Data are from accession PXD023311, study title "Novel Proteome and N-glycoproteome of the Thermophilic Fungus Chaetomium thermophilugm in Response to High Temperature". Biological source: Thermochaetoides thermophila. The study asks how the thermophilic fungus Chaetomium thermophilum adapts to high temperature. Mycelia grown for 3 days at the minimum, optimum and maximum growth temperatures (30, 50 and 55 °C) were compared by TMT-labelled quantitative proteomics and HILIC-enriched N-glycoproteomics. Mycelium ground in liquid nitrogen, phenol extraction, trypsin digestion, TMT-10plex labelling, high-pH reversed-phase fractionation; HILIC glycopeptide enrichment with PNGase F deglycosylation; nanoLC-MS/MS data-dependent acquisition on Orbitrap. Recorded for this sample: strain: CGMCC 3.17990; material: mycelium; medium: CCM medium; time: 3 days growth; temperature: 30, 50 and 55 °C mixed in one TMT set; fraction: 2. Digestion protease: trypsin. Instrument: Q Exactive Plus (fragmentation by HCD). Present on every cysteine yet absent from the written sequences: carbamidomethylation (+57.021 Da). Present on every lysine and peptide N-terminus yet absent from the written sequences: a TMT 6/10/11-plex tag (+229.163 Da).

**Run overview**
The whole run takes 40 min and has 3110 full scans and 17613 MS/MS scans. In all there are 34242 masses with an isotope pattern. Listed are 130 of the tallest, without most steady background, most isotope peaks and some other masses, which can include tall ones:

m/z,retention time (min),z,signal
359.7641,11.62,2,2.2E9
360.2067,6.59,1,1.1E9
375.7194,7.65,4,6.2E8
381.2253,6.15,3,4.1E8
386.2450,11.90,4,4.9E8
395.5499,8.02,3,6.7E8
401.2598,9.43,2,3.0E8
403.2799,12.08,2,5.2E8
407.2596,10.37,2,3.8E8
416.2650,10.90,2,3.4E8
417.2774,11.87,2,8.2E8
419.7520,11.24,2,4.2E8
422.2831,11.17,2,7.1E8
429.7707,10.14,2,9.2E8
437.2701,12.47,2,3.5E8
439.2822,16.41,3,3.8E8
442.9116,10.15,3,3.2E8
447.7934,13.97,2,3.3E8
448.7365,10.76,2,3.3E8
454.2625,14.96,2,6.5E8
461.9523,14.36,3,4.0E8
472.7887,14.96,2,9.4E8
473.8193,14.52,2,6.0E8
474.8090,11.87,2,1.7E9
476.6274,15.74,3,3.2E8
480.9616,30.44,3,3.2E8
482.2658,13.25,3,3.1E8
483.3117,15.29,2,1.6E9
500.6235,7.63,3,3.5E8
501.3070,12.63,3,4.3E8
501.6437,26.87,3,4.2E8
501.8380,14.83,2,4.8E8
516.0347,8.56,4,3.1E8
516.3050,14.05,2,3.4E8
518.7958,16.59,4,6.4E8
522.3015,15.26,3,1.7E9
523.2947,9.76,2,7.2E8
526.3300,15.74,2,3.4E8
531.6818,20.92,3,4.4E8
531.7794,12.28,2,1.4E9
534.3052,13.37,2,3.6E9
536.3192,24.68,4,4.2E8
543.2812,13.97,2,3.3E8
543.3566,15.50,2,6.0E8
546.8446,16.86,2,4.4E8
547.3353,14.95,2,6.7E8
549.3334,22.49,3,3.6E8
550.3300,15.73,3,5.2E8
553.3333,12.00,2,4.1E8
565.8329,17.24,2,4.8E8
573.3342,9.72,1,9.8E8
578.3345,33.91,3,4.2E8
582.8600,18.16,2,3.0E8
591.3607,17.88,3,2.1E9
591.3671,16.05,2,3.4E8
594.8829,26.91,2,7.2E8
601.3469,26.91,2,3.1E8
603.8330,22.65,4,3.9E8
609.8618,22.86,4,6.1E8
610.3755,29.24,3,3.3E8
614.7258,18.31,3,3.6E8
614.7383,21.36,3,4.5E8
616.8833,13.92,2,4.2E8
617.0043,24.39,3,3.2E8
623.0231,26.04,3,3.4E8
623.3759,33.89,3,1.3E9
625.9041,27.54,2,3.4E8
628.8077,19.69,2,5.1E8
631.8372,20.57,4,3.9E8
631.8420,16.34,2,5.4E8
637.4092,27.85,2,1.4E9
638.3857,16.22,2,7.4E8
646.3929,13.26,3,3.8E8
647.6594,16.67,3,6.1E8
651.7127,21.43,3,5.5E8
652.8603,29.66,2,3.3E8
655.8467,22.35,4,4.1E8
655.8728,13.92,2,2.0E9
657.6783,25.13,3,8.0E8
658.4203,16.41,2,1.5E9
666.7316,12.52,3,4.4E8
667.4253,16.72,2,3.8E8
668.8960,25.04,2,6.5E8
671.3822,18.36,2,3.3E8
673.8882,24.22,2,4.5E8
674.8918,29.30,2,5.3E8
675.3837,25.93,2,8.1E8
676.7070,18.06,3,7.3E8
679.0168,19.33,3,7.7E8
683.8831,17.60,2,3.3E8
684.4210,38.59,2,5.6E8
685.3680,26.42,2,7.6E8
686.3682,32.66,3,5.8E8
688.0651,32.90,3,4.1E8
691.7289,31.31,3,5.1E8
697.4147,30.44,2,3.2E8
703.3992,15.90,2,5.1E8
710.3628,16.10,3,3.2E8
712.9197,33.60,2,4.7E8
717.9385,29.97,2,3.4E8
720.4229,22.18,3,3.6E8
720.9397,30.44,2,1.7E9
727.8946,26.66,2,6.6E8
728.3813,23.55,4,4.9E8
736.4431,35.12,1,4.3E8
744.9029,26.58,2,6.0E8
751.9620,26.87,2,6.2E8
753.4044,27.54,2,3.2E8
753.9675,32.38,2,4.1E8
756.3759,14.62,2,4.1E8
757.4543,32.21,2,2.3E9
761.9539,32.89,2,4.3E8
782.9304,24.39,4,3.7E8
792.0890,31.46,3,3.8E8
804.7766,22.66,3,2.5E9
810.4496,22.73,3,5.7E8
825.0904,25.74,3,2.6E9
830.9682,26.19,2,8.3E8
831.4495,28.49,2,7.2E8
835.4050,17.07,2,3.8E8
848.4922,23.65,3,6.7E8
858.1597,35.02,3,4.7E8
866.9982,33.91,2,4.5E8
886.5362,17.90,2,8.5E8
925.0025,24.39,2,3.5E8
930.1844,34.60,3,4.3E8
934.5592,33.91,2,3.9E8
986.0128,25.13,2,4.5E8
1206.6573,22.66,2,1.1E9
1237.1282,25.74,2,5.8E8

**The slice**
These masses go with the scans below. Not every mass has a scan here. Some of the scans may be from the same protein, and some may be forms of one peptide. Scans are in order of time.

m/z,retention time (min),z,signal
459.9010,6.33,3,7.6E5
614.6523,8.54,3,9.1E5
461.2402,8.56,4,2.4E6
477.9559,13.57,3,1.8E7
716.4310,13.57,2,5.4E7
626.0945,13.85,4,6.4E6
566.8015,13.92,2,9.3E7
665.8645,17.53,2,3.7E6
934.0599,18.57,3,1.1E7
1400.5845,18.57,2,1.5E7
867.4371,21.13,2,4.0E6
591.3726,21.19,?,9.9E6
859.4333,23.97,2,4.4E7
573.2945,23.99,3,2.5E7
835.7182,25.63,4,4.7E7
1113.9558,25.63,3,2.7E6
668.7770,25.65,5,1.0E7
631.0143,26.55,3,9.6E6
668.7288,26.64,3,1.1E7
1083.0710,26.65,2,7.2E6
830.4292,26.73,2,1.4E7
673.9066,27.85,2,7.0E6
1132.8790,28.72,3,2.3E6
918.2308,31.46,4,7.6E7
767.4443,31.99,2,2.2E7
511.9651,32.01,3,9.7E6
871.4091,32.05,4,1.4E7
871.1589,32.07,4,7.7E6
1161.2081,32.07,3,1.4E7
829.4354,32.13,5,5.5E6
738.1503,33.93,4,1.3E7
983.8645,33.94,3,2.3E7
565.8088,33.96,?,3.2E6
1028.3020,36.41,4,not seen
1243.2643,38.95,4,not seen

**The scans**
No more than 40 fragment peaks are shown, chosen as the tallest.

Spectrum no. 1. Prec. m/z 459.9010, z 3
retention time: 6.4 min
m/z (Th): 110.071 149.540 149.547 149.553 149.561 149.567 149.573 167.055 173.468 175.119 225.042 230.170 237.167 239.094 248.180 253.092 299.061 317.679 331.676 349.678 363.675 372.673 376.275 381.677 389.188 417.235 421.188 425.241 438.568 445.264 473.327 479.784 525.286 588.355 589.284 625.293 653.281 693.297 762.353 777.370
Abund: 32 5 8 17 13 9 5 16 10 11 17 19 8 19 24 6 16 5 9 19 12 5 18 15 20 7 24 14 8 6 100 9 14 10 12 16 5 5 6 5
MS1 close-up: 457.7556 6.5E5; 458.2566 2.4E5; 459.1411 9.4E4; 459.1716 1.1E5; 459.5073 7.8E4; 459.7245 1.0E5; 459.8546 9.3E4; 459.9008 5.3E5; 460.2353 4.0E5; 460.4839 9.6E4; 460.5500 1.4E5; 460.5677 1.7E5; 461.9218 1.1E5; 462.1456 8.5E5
What it could be:
- M[Oxidation]M[Oxidation]EHDPK - 0.99
Source protein: Sugar phosphate phosphatase (CTHT_0068600, G0SH40, Chaetomium thermophilum)
Labelled peaks:
473.327,y2
110.071,immonium H
230.170,intact tag
376.275,y1
625.293,a3
589.284,b3-CH4SO
588.355,y3
237.167,y2++
438.568,prec-CH4SO+++
653.281,b3

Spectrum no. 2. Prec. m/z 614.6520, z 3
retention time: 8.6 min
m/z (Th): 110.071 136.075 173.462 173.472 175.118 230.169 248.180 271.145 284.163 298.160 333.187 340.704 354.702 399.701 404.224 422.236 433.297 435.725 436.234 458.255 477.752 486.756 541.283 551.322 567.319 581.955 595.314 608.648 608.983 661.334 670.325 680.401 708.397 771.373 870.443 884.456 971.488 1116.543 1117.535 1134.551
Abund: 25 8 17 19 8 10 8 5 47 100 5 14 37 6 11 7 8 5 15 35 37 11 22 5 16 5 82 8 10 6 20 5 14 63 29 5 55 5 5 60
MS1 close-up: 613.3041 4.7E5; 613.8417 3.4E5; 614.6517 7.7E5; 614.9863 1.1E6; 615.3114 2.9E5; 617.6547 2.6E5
What it could be:
- NGGHIYTVTEHAGTR - 0.99
Source protein: Secreted protein (CTHT_0071970, G0SFS7, Chaetomium thermophilum)
Labelled peaks:
298.160,b4++
595.314,b4
771.373,y7
1134.551,y10
971.488,y9
477.752,b7-H2O++
354.702,b5++
458.255,b3
870.443,y8
110.071,immonium H
541.283,y5
670.325,y6
567.319,a4
436.234,b6++
708.397,b5
486.756,b7++
404.224,y4
230.169,intact tag
608.983,prec-H2O+++ iso1
175.118,y1
608.648,prec-H2O+++
136.075,immonium Y
333.187,y3
271.145,y5++
435.725,y8++
1116.543,y10-H2O
680.401,a5

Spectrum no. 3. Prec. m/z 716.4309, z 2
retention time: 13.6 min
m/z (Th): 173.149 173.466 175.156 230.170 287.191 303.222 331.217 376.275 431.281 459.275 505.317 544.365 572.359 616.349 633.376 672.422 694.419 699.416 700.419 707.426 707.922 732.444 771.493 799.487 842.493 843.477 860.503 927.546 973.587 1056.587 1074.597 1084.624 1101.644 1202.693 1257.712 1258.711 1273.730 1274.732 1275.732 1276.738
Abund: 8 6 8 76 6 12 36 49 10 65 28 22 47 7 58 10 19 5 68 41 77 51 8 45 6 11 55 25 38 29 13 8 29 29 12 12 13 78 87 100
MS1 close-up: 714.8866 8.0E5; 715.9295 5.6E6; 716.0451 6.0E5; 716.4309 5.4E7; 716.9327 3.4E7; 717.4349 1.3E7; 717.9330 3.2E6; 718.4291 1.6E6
What it could be:
- TQIQVQEK - 0.99
Source protein: Mitochondrial import receptor subunit-like protein (CTHT_0062880, G0SE88, Chaetomium thermophilum)
Labelled peaks:
707.922,prec-NH3++
230.170,intact tag
700.419,b4
459.275,b2
633.376,y3
860.503,y5
732.444,y4
376.275,y1
572.359,b3
799.487,b5
707.426,prec-H2O++
973.587,y6
331.217,b1
1056.587,b7
1101.644,y7
505.317,y2
927.546,b6
544.365,a3
303.222,a1
843.477,y5-NH3
672.422,a4
431.281,a2
1084.624,y7-NH3
771.493,a5
616.349,y3-NH3
842.493,y5-H2O

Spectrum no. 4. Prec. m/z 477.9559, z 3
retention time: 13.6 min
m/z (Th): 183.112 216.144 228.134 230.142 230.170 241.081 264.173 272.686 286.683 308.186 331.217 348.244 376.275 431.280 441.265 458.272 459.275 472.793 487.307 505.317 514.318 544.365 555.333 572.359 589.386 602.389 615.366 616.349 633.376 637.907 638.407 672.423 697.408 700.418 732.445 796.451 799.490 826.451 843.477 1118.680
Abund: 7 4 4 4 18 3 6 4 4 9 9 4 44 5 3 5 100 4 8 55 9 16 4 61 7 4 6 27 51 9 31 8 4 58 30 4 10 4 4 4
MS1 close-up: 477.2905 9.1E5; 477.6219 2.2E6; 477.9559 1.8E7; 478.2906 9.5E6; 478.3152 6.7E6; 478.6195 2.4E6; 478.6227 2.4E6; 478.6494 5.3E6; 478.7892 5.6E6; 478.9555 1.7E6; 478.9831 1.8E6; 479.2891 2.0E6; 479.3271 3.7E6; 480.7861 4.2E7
Same neutral mass as scan 3, at another charge and at about the same time. Recurring here: scan 3's b2, b3, b4, b5, y1, y2, y3 and y4.
What it could be:
- TQIQVQEK - 0.99
Source protein: Mitochondrial import receptor subunit-like protein (CTHT_0062880, G0SE88, Chaetomium thermophilum)
Labelled peaks:
459.275,b2
572.359,b3
700.418,b4
505.317,y2
633.376,y3
376.275,y1
732.445,y4
616.349,y3-NH3
230.170,intact tag
544.365,a3
799.490,b5
308.186,y3-H2O++
331.217,b1
487.307,y2-H2O
672.423,a4
615.366,y3-H2O
431.280,a2
228.134,internal-QV
555.333,b3-NH3
843.477,y5-NH3
441.265,b2-H2O

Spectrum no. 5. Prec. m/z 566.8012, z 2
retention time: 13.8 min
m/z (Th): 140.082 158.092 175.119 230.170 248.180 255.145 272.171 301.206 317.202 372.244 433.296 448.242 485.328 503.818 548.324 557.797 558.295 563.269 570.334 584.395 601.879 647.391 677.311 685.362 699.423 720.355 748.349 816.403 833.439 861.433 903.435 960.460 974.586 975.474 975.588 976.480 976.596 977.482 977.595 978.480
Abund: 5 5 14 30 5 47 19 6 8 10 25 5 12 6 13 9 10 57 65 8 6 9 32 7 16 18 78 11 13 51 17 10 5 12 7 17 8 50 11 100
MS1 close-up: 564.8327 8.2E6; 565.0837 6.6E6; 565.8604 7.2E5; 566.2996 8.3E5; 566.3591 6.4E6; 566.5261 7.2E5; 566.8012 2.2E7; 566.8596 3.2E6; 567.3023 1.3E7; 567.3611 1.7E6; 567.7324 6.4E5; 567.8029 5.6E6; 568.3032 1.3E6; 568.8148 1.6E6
What it could be:
- SMDNALPR - 0.99
Source protein: Carboxypeptidase (CTHT_0026440, G0S6J5, Chaetomium thermophilum)
Labelled peaks:
748.349,b5
570.334,y5
563.269,b3
861.433,b6
255.145,y2-NH3
677.311,b4
230.170,intact tag
272.171,y2
720.355,a5
175.119,y1
833.439,a6
816.403,y7
558.295,prec-H2O++ iso1
557.797,prec-H2O++
317.202,b1
685.362,y6
448.242,b2
158.092,y1-NH3

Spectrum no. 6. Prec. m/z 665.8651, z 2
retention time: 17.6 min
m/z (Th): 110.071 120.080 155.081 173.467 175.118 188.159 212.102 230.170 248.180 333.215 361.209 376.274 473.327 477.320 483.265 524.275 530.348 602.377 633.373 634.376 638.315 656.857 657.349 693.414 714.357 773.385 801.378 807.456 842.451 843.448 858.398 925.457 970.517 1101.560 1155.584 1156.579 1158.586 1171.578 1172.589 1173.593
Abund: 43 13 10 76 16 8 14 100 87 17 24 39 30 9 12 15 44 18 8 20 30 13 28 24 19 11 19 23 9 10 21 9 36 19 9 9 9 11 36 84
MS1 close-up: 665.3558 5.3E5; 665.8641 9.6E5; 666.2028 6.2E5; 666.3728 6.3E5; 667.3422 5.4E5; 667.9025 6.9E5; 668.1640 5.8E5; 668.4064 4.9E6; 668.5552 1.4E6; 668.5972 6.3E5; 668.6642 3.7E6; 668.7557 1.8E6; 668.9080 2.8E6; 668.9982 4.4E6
What it could be:
- MYNYGPK - 0.99
Source protein: Methylenetetrahydrofolate reductase-like protein (CTHT_0033700, G0S5U9, Chaetomium thermophilum)
Labelled peaks:
230.170,intact tag
530.348,y3
376.274,y1
970.517,y6
473.327,y2
638.315,b3
657.349,prec-NH3++
361.209,b1
693.414,y4
807.456,y5
858.398,b5
801.378,b4
333.215,a1
524.275,b2
656.857,prec-H2O++
773.385,a4

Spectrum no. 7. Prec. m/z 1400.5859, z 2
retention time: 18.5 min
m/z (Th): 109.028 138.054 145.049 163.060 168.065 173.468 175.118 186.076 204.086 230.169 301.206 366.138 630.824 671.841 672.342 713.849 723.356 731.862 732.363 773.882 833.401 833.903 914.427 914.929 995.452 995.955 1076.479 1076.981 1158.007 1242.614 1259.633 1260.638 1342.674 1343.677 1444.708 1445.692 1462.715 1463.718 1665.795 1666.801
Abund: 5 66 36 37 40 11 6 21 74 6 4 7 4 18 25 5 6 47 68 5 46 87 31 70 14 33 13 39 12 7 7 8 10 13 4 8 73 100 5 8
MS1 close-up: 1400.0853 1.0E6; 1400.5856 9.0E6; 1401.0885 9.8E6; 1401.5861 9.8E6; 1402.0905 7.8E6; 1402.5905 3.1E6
What it could be:
- ASGN[Glycan:HexNAc2Hex7]FTFMR - 0.90
Source protein: Carboxypeptidase (CTHT_0026440, G0S6J5, Chaetomium thermophilum)
Labelled peaks:
1463.718,Y1 iso1
833.903,Y2++ iso1
204.086,HexNAc oxonium
1462.715,Y1
732.363,Y1++ iso1
138.054,HexNAc fragment oxonium
731.862,Y1++
833.401,Y2++
168.065,HexNAc-2H2O oxonium
995.955,Y4++ iso1
914.427,Y3++
186.076,HexNAc-H2O oxonium
995.452,Y4++
1076.479,Y5++
1260.638,Y0 iso1
1666.801,Y2 iso1
366.138,HexHexNAc oxonium
1259.633,Y0
230.169,intact tag
175.118,y1
1665.795,Y2
301.206,b1

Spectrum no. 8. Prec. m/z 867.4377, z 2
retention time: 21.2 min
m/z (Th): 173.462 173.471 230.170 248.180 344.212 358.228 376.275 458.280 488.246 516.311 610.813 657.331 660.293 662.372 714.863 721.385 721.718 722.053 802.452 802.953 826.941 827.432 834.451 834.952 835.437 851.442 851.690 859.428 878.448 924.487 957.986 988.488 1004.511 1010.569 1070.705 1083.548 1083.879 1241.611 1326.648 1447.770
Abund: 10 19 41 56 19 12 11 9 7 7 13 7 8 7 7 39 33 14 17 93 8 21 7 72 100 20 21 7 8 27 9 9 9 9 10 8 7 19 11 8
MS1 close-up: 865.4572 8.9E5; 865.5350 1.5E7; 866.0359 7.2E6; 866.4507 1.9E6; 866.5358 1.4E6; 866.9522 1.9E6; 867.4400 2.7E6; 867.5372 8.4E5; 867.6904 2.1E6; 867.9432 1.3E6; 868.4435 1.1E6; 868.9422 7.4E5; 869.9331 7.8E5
What it could be:
- NPIVELDGDEM[Oxidation]TR - 0.60
Source protein: Isocitrate dehydrogenase [NADP] (CTHT_0046180, G0S9K2, Chaetomium thermophilum), if the peptide is right
Labelled peaks:
835.437,prec-CH4SO++
230.170,intact tag
344.212,b1
1326.648,y12-CH4SO
1010.569,b7
660.293,y6-CH4SO
488.246,y4-CH4SO

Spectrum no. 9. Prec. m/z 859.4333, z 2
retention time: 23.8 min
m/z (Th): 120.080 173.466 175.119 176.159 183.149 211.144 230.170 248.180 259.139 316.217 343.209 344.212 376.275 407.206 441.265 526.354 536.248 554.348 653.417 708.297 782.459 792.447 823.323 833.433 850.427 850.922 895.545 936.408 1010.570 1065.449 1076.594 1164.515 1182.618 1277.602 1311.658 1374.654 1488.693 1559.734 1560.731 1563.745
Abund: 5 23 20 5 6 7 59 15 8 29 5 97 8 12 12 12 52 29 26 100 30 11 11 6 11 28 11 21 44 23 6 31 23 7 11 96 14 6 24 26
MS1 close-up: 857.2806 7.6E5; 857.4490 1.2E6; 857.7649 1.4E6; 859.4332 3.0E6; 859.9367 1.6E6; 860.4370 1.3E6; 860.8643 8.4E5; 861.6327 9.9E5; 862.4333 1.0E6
What it could be:
- NPIVELDGDEMTR - 0.99
Source protein: Isocitrate dehydrogenase [NADP] (CTHT_0046180, G0S9K2, Chaetomium thermophilum)
Labelled peaks:
708.297,y6
344.212,b1
1374.654,y12
230.170,intact tag
536.248,y4
1010.570,b7
1164.515,y10
782.459,b5
554.348,b3
316.217,a1
850.922,prec-NH3++
653.417,b4
1182.618,b9
1065.449,y9
936.408,y8
175.119,y1
407.206,y3
526.354,a3
441.265,b2
1311.658,b10
850.427,prec-H2O++
895.545,b6
823.323,y7
259.139,y2-NH3
1277.602,y11
211.144,internal-PI
183.149,internal-PI-CO

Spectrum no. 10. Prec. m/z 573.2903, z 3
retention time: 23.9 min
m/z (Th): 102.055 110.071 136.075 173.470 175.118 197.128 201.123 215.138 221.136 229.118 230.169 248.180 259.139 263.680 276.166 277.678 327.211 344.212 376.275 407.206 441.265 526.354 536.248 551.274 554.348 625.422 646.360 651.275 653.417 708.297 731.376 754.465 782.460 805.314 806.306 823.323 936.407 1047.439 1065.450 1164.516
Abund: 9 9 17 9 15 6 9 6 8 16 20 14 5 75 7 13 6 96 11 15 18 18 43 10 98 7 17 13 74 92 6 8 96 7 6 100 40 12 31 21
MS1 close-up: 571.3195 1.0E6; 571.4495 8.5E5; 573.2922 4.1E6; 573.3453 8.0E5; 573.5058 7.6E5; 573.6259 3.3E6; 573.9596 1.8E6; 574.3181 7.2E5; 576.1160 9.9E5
Same neutral mass as scan 9, in a different charge state and at about the same time. Recurring here: that scan's y1, y3, y4, y6, y7, y8, y9 and y10.
What it could be:
- NPIVELDGDEMTR - 0.99
Source protein: Isocitrate dehydrogenase [NADP] (CTHT_0046180, G0S9K2, Chaetomium thermophilum)
Labelled peaks:
823.323,y7
554.348,b3
344.212,b1
782.460,b5
708.297,y6
653.417,b4
536.248,y4
936.407,y8
1065.450,y9
1164.516,y10
230.169,intact tag
441.265,b2
526.354,a3
229.118,internal-VE
175.118,y1
407.206,y3
651.275,y5
1047.439,y9-H2O
201.123,internal-VE-CO
102.055,immonium E
754.465,a5
276.166,y2
625.422,a4
805.314,y7-H2O
259.139,y2-NH3

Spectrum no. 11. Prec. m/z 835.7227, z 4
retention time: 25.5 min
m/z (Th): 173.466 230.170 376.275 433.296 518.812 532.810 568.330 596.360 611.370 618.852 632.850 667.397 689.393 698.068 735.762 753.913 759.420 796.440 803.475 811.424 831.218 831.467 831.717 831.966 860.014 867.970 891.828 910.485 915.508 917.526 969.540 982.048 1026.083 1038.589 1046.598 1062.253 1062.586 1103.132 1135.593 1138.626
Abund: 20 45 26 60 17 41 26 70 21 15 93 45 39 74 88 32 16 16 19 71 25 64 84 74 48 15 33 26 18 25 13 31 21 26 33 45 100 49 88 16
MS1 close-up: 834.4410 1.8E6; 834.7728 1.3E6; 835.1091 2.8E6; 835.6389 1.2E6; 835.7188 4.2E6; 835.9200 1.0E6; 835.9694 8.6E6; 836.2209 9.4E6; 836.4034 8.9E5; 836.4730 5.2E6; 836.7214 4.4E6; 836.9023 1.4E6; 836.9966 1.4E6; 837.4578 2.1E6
What it could be:
- KSFNEAELEDLKLPGANEAYGK - 0.99
Source protein: Carboxypeptidase (CTHT_0026440, G0S6J5, Chaetomium thermophilum)
Labelled peaks:
632.850,b7++
735.762,b13+++
1135.593,y9
831.717,prec-NH3++++ iso1
698.068,b12+++
831.966,prec-NH3++++ iso2
811.424,b10++
596.360,y3
831.467,prec-NH3++++
433.296,y2
1103.132,b13++
860.014,y12++
230.170,intact tag
667.397,y4
532.810,b5++
689.393,b8++
891.828,b18+++
1046.598,b12++
753.913,b9++
982.048,y14++
568.330,b6++
1038.589,y15++
910.485,y6
376.275,y1
917.526,y13++
831.218,prec-H2O++++
803.475,y11++
915.508,b19+++
796.440,y5
1138.626,y17++
759.420,y17+++
867.970,b11++

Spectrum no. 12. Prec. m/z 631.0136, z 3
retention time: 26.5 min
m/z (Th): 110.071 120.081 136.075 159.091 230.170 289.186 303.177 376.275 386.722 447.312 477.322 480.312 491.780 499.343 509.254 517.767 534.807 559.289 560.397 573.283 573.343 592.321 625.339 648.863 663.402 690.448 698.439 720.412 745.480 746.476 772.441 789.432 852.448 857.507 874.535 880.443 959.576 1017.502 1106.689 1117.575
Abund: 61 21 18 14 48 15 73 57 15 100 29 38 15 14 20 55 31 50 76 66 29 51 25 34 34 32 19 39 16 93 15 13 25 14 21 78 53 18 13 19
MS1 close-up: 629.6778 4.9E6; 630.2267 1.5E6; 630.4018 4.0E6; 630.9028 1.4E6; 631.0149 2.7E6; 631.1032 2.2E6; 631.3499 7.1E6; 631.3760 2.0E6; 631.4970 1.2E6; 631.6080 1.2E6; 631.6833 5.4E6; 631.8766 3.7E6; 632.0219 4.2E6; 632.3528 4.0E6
What it could be:
- LTEFCHQWLAK - 0.99
Source protein: Nucleoporin NUP133 (NUP133, G0S9A7, Chaetomium thermophilum)
Labelled peaks:
447.312,y2
746.476,y4
880.443,b5
560.397,y3
573.283,b7++
110.071,immonium H
376.275,y1
230.170,intact tag
720.412,b4
573.343,b3
625.339,prec-NH3+++
852.448,a5
120.081,immonium F
874.535,y5
509.254,b6++
1017.502,b6
159.091,immonium W
857.507,y5-NH3

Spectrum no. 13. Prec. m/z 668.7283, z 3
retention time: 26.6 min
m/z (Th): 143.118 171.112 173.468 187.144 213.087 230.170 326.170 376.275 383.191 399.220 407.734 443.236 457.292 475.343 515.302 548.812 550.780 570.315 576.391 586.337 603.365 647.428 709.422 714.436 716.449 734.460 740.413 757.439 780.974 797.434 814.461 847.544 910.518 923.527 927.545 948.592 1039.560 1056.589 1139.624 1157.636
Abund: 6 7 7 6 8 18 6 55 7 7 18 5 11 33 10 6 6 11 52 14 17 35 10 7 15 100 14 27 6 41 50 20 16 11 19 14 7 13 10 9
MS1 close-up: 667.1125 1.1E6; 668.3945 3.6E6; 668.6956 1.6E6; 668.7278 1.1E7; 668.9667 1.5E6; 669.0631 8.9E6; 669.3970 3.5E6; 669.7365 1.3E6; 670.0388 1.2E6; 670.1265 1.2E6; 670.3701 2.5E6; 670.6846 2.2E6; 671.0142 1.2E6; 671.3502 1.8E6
What it could be:
- FGVITVEDLKPNGR selected as M+1 - 0.40
Source protein: E3 ubiquitin-protein ligase RSP5 (RSP5, G0S9J5, Chaetomium thermophilum), if the peptide is right
Labelled peaks:
230.170,intact tag
457.292,y6++
570.315,y8-H2O++
1139.624,y8-H2O
1157.636,y8
780.974,b10++
443.236,y4

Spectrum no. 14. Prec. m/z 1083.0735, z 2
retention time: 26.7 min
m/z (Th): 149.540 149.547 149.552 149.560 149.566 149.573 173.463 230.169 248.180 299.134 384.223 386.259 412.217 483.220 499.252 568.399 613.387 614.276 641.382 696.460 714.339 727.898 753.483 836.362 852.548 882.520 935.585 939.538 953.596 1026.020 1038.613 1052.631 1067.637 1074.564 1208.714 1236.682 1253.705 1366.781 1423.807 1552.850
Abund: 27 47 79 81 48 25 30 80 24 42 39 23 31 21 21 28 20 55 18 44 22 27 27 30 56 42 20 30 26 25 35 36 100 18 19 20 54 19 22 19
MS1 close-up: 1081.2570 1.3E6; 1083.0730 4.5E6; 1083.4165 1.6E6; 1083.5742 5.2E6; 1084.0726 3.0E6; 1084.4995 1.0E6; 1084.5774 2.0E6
What it could be: unidentified

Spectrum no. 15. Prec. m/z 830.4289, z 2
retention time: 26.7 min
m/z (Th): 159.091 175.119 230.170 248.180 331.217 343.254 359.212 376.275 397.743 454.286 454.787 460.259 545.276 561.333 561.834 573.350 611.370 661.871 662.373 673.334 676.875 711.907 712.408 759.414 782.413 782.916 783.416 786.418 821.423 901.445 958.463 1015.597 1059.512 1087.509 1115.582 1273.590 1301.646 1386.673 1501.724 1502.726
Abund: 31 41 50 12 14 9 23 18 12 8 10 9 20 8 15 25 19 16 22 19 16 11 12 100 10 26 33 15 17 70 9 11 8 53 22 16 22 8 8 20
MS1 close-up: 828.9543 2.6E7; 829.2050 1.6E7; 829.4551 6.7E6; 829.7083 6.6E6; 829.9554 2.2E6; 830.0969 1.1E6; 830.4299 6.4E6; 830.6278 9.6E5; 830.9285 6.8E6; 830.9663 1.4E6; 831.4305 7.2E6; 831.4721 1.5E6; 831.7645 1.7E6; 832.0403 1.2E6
What it could be:
- EGEGALDGEWLVR - 0.99
Source protein: Riboflavin kinase (CTHT_0041380, G0SA87, Chaetomium thermophilum)
Labelled peaks:
759.414,y6
901.445,b7
1087.509,b9
230.170,intact tag
175.119,y1
159.091,immonium W
573.350,y4
359.212,b1
1115.582,y10
1301.646,y12
545.276,b3
673.334,b5
821.423,prec-H2O++
1273.590,b10
786.418,b6
331.217,a1
958.463,b8
1059.512,a9
1386.673,b11

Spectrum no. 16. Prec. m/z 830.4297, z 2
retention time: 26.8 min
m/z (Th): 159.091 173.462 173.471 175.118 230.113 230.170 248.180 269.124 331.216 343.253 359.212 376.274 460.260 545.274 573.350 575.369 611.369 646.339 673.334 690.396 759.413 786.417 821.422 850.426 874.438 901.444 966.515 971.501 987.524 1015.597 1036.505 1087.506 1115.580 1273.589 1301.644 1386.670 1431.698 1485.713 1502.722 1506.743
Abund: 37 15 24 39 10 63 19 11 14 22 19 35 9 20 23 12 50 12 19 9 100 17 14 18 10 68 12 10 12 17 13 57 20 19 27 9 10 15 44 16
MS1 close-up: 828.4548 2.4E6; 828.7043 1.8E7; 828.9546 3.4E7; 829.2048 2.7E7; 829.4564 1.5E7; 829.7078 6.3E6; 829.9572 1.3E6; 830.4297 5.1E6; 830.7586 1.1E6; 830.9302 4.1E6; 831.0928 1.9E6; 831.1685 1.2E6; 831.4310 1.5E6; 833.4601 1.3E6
The same precursor as scan 15 and at about the same time. Shared peaks include scan 15's b9, b10, b11, y1, y4, y6, y10 and y12.
What it could be:
- EGEGALDGEWLVR - 0.99
Source protein: Riboflavin kinase (CTHT_0041380, G0SA87, Chaetomium thermophilum)
Labelled peaks:
759.413,y6
901.444,b7
230.170,intact tag
1087.506,b9
175.118,y1
159.091,immonium W
1301.644,y12
573.350,y4
1115.580,y10
545.274,b3
673.334,b5
359.212,b1
1273.589,b10
786.417,b6
821.422,prec-H2O++
331.216,a1
987.524,y8
874.438,y7
1386.670,b11

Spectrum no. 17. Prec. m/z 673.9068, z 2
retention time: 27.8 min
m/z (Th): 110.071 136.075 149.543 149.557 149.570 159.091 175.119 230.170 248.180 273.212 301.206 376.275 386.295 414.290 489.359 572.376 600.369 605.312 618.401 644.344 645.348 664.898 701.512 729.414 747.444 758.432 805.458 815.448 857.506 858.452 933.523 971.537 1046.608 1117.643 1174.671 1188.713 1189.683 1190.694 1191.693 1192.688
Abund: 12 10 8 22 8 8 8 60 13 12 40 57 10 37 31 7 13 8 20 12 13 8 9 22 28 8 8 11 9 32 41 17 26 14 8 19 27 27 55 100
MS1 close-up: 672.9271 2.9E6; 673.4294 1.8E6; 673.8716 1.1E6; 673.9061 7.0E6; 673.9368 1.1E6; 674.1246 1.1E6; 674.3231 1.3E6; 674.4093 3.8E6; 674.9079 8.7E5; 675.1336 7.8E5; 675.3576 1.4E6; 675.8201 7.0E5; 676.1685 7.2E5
What it could be:
- ALWEEIK - 0.99
Source protein: Carboxypeptidase (CTHT_0026440, G0S6J5, Chaetomium thermophilum)
Labelled peaks:
230.170,intact tag
376.275,y1
933.523,y5
301.206,b1
414.290,b2
858.452,b5
489.359,y2
747.444,y4
1046.608,y6
729.414,b4
618.401,y3
971.537,b6
600.369,b3
273.212,a1
386.295,a2
159.091,immonium W
664.898,prec-H2O++
572.376,a3

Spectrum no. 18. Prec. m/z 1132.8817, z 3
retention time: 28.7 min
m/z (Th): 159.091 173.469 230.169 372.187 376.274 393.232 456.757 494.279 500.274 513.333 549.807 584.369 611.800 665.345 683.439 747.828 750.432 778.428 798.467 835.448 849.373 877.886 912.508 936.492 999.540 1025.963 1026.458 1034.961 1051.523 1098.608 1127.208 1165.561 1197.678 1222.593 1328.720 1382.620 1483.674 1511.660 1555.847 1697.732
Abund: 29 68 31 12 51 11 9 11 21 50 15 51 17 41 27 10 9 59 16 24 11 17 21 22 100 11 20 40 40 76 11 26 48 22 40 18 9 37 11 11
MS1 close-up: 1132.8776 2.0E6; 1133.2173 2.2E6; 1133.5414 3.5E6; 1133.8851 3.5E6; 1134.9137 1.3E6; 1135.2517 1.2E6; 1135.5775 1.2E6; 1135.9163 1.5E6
What it could be:
- YTGNLGTDNGCEWGSNLMVVSNDVAHK - 0.99
Source protein: Allergen Asp f 4 (CTHT_0055620, G0SC22, Chaetomium thermophilum)
Labelled peaks:
999.540,y7
1098.608,y8
778.428,b5
376.274,y1
584.369,y3
513.333,y2
1197.678,y9
665.345,b4
1328.720,y10
1051.523,b8
1511.660,b12
230.169,intact tag
159.091,immonium W
683.439,y4
1165.561,b9
835.448,b6
936.492,b7
1222.593,b10
912.508,y6
500.274,y7++
1382.620,b11
798.467,y5
549.807,y8++
372.187,internal-GSNL
393.232,b1
1697.732,b13
494.279,b2
1127.208,prec-NH3+++
1555.847,y12
750.432,a5
456.757,y6++
1483.674,a12

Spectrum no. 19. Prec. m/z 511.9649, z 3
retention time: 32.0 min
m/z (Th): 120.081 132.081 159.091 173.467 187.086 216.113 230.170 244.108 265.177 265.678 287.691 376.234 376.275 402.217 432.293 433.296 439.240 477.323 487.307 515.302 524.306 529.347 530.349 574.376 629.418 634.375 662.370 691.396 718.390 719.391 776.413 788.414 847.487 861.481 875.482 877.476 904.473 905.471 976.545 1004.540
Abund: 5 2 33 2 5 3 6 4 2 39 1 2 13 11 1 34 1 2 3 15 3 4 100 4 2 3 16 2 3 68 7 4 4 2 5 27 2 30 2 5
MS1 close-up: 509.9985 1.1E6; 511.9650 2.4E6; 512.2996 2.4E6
What it could be:
- GDIFGWVPGK - 0.99
Source protein: Secreted protein (CTHT_0071970, G0SFS7, Chaetomium thermophilum)
Labelled peaks:
530.349,y3
719.391,b5
265.678,y3++
433.296,y2
159.091,immonium W
905.471,b6
877.476,a6
662.370,b4
515.302,b3
376.275,y1
402.217,b2
230.170,intact tag
1004.540,b7
120.081,immonium F
244.108,internal-GW
634.375,a4
216.113,internal-GW-CO
487.307,a3
629.418,y4
691.396,a5
976.545,a7

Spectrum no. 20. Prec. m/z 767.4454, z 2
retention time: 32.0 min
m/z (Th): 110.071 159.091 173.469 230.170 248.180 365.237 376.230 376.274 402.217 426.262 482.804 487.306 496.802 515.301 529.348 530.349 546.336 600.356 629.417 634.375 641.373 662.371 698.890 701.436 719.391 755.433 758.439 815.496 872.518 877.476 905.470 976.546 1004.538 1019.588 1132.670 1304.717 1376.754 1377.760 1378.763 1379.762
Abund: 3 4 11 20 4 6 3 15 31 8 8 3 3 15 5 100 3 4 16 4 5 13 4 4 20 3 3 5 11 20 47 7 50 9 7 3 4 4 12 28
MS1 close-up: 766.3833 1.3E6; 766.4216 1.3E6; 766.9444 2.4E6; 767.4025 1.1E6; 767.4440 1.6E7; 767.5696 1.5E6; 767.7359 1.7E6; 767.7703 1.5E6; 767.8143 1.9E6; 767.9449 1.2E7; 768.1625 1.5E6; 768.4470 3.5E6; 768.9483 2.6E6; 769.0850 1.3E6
The same neutral mass as scan 19, in a different charge state and at about the same time. Recurring here: that scan's b3, b4, b5, b6, b7, y1, y3 and y4.
What it could be:
- GDIFGWVPGK - 0.99
Source protein: Secreted protein (CTHT_0071970, G0SFS7, Chaetomium thermophilum)
Labelled peaks:
530.349,y3
1004.538,b7
905.470,b6
402.217,b2
719.391,b5
230.170,intact tag
877.476,a6
629.417,y4
376.274,y1
515.301,b3
662.371,b4
872.518,y6
1019.588,y7
976.546,a7
1132.670,y8
815.496,y5
159.091,immonium W
634.375,a4
487.306,a3
758.439,prec-H2O++

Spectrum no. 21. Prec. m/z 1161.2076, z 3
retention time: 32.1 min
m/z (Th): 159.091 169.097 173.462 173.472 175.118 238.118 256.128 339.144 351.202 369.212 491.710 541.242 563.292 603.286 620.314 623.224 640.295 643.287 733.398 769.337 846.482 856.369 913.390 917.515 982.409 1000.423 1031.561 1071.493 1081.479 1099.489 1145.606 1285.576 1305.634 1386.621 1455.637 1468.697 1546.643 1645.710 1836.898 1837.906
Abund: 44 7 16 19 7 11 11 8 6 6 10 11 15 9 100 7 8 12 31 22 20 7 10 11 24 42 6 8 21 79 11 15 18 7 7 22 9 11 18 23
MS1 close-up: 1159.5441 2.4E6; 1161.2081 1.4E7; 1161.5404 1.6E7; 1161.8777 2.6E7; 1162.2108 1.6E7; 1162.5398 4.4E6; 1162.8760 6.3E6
What it could be:
- SCYESGSVWTCVPASIYCNNALIGPYQR - 0.99
Source protein: Carboxypeptidase (CTHT_0026440, G0S6J5, Chaetomium thermophilum)
Labelled peaks:
620.314,y5
1099.489,b8
159.091,immonium W
1000.423,b7
733.398,y6
982.409,b7-H2O
1837.906,y16 iso1
1468.697,y12
769.337,b4
1081.479,b8-H2O
846.482,y7
1305.634,y11
1836.898,y16
1285.576,b9
563.292,y4
917.515,y8
1645.710,b12
1145.606,y10
238.118,internal-PAS-H2O
256.128,internal-PAS
913.390,b6
603.286,y5-NH3
1546.643,b11
1071.493,a8
640.295,b3
1386.621,b10
169.097,internal-PA
175.118,y1
856.369,b5
1031.561,y9
369.212,internal-PASI

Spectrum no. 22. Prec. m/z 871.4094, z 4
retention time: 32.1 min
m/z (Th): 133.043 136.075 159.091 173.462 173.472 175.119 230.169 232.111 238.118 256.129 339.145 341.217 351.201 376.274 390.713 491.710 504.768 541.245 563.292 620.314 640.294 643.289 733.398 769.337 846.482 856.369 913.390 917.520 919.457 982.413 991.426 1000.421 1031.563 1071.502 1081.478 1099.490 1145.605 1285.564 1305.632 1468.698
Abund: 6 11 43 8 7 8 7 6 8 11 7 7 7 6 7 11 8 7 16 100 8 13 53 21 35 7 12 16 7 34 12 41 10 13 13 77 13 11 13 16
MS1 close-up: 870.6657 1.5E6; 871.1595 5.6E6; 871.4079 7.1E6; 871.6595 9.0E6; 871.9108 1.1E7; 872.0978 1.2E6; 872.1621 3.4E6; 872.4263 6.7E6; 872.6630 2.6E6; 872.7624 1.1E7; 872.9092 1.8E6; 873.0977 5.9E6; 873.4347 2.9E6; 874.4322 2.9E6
What it could be:
- SCYESGSVWTCVPASIYCNNALIGPYQR selected as M+1 - 0.99
Source protein: Carboxypeptidase (CTHT_0026440, G0S6J5, Chaetomium thermophilum)
Labelled peaks:
620.314,y5
1099.490,b8
733.398,y6
159.091,immonium W
1000.421,b7
846.482,y7
982.413,b7-H2O
769.337,b4
563.292,y4
1468.698,y12
917.520,y8
1145.605,y10
1305.632,y11
1081.478,b8-H2O
1071.502,a8
913.390,b6
1285.564,b9
136.075,immonium Y
256.129,internal-PAS
1031.563,y9
175.119,y1
238.118,internal-PAS-H2O
640.294,b3
856.369,b5
230.169,intact tag
133.043,immonium C(cam)

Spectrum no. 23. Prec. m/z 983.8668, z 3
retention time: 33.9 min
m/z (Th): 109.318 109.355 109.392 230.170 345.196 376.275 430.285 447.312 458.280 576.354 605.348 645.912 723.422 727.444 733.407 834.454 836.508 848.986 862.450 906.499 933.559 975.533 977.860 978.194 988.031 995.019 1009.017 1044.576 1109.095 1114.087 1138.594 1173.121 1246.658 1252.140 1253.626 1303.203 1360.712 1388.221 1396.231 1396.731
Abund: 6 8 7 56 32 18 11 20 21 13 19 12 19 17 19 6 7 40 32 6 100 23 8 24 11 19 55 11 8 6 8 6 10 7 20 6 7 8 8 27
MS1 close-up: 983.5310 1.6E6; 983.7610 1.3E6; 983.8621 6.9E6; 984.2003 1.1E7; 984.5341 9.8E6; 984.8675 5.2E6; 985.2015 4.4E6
What it could be:
- DIFQELYDNEYKPLFEAK - 0.99
Source protein: Isocitrate dehydrogenase [NADP] (CTHT_0046180, G0S9K2, Chaetomium thermophilum)
Labelled peaks:
933.559,y6
230.170,intact tag
1009.017,b12++
848.986,y10++
862.450,b5
345.196,b1
978.194,prec-NH3+++
975.533,b6
458.280,b2
1253.626,b8
447.312,y2
605.348,b3
733.407,b4
723.422,y4
376.275,y1
727.444,y8++
576.354,y3
645.912,y7++
430.285,a2
1044.576,y13++
988.031,y12++
1246.658,y16++
1109.095,y14++
977.860,prec-H2O+++
1138.594,b7
1252.140,b16++
836.508,y5
834.454,a5
1114.087,b14++
906.499,y11++
1303.203,y17++
1173.121,y15++

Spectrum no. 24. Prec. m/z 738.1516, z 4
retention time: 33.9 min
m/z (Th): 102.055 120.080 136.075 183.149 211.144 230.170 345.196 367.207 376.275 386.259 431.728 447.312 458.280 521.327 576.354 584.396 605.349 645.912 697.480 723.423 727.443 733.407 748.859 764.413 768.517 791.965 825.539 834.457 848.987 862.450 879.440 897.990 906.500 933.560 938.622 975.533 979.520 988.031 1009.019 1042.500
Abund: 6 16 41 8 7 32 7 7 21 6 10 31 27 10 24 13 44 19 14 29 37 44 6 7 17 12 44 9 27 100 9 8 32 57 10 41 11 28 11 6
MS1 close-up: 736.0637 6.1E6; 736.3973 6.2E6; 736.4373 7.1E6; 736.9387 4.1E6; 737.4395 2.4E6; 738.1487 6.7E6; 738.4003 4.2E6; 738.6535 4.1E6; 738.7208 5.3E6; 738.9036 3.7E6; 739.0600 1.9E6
Same neutral mass as scan 23, in a different charge state and at about the same time. Shared peaks include scan 23's y3, y4, y6, y7++, y8++, y10++, y11++ and y12++.
What it could be:
- DIFQELYDNEYKPLFEAK - 0.99
Source protein: Isocitrate dehydrogenase [NADP] (CTHT_0046180, G0S9K2, Chaetomium thermophilum)
Labelled peaks:
862.450,b5
933.560,y6
605.349,b3
733.407,b4
975.533,b6
136.075,immonium Y
727.443,y8++
230.170,intact tag
906.500,y11++
447.312,y2
723.423,y4
988.031,y12++
458.280,b2
848.987,y10++
576.354,y3
376.275,y1
645.912,y7++
120.080,immonium F
791.965,y9++
1009.019,b12++
979.520,y12-NH3++
521.327,internal-YK
834.457,a5
897.990,y11-NH3++
183.149,internal-PL-CO
345.196,b1
764.413,internal-NEYK
211.144,internal-PL
102.055,immonium E

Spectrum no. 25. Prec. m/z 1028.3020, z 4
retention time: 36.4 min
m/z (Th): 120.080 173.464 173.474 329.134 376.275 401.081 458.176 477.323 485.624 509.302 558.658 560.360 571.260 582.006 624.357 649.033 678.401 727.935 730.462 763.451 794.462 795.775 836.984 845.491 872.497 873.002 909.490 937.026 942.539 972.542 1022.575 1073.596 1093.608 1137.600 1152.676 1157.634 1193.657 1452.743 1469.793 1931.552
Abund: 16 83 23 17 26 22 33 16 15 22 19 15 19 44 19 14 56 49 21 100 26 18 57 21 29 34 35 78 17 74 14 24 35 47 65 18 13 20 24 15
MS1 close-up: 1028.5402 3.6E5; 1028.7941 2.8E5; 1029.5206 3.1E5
What it could be:
- GKLDGTPEVVAFAEALEQACIDTVDIDGIM[Oxidation]TK - 0.90
Source protein: Isocitrate dehydrogenase [NADP] (CTHT_0046180, G0S9K2, Chaetomium thermophilum)
Labelled peaks:
763.451,b11++
937.026,b14++
972.542,b15++
836.984,b12++
678.401,b9++
727.935,b10++
1137.600,y8
909.490,y6
1093.608,b17++
873.002,b13++ iso1
872.497,b13++
794.462,y5
376.275,y1
1073.596,y8-CH4SO
730.462,y5-CH4SO
845.491,y6-CH4SO
1452.743,y11
624.357,y3
1157.634,b18++
477.323,y2
120.080,immonium F
560.360,y3-CH4SO
1022.575,y7

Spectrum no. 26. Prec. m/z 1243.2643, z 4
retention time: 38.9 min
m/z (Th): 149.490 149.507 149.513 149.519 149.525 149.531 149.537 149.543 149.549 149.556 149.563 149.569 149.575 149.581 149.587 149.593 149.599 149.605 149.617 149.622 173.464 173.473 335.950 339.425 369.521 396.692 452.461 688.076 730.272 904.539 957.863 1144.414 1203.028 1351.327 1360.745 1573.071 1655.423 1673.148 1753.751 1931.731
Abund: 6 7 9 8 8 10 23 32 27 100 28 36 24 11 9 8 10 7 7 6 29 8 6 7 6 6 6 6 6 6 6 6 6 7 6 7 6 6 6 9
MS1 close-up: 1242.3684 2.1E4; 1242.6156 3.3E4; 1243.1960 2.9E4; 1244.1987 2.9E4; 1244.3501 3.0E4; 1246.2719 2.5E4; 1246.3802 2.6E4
What it could be: no peptide assigned

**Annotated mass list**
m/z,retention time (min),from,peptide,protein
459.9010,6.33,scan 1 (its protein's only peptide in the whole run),M[Oxidation]M[Oxidation]EHDPK,Sugar phosphate phosphatase (G0SH40) (rests on one peptide)
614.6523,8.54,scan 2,NGGHIYTVTEHAGTR,Secreted protein (G0SFS7)
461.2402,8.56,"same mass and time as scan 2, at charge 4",NGGHIYTVTEHAGTR,Secreted protein (G0SFS7)
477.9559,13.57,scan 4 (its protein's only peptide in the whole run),TQIQVQEK,Mitochondrial import receptor subunit-like protein (G0SE88) (rests on one peptide)
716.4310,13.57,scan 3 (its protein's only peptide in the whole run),TQIQVQEK,Mitochondrial import receptor subunit-like protein (G0SE88) (rests on one peptide)
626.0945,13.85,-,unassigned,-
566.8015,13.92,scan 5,SMDNALPR,Carboxypeptidase (G0S6J5)
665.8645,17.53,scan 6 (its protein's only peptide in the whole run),MYNYGPK,Methylenetetrahydrofolate reductase-like protein (G0S5U9) (rests on one peptide)
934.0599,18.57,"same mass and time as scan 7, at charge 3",ASGN[Glycan:HexNAc2Hex7]FTFMR,Carboxypeptidase (G0S6J5)
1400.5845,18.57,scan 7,ASGN[Glycan:HexNAc2Hex7]FTFMR,Carboxypeptidase (G0S6J5)
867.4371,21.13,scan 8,NPIVELDGDEM[Oxidation]TR (uncertain),"Isocitrate dehydrogenase [NADP] (G0S9K2), if the peptide is right"
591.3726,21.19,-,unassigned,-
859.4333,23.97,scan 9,NPIVELDGDEMTR,Isocitrate dehydrogenase [NADP] (G0S9K2)
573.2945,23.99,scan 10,NPIVELDGDEMTR,Isocitrate dehydrogenase [NADP] (G0S9K2)
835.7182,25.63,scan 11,KSFNEAELEDLKLPGANEAYGK,Carboxypeptidase (G0S6J5)
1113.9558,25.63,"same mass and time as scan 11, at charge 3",KSFNEAELEDLKLPGANEAYGK,Carboxypeptidase (G0S6J5)
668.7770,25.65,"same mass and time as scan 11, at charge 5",KSFNEAELEDLKLPGANEAYGK,Carboxypeptidase (G0S6J5)
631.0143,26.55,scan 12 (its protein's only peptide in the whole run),LTEFCHQWLAK,NUP133 (rests on one peptide)
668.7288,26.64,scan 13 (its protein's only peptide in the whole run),FGVITVEDLKPNGR selected as M+1 (only a guess),"RSP5, if the peptide is right (rests on one peptide)"
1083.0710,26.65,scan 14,unassigned,-
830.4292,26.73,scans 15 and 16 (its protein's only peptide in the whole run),EGEGALDGEWLVR,Riboflavin kinase (G0SA87) (rests on one peptide)
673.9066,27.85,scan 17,ALWEEIK,Carboxypeptidase (G0S6J5)
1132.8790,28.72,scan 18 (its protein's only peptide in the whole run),YTGNLGTDNGCEWGSNLMVVSNDVAHK,Allergen Asp f 4 (G0SC22) (rests on one peptide)
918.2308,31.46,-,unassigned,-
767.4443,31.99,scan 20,GDIFGWVPGK,Secreted protein (G0SFS7)
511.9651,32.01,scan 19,GDIFGWVPGK,Secreted protein (G0SFS7)
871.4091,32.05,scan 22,SCYESGSVWTCVPASIYCNNALIGPYQR selected as M+1,Carboxypeptidase (G0S6J5)
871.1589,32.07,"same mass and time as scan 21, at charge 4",SCYESGSVWTCVPASIYCNNALIGPYQR,Carboxypeptidase (G0S6J5)
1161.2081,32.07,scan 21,SCYESGSVWTCVPASIYCNNALIGPYQR,Carboxypeptidase (G0S6J5)
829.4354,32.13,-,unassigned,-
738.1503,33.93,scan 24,DIFQELYDNEYKPLFEAK,Isocitrate dehydrogenase [NADP] (G0S9K2)
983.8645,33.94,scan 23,DIFQELYDNEYKPLFEAK,Isocitrate dehydrogenase [NADP] (G0S9K2)
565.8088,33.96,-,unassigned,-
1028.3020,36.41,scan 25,GKLDGTPEVVAFAEALEQACIDTVDIDGIM[Oxidation]TK,Isocitrate dehydrogenase [NADP] (G0S9K2)
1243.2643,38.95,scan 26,unassigned,-

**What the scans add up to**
- Scans 2, 19 and 20: 2 peptides of Secreted protein (CTHT_0071970, G0SFS7, Chaetomium thermophilum). These scans cover residues 315-324 and 346-360 of its 373 residues.
- Scans 5, 7, 11, 17, 21 and 22: 5 peptides of Carboxypeptidase (CTHT_0026440, G0S6J5, Chaetomium thermophilum). These scans cover residues 68-74, 341-348, 355-382, 491-512 and 515-523 of its 554 residues.
- Scans 9, 10, 23, 24 and 25: 3 peptides of Isocitrate dehydrogenase [NADP] (CTHT_0046180, G0S9K2, Chaetomium thermophilum). These scans cover residues 77-89, 293-310 and 412-443 of its 482 residues. Scan 8 may belong here too.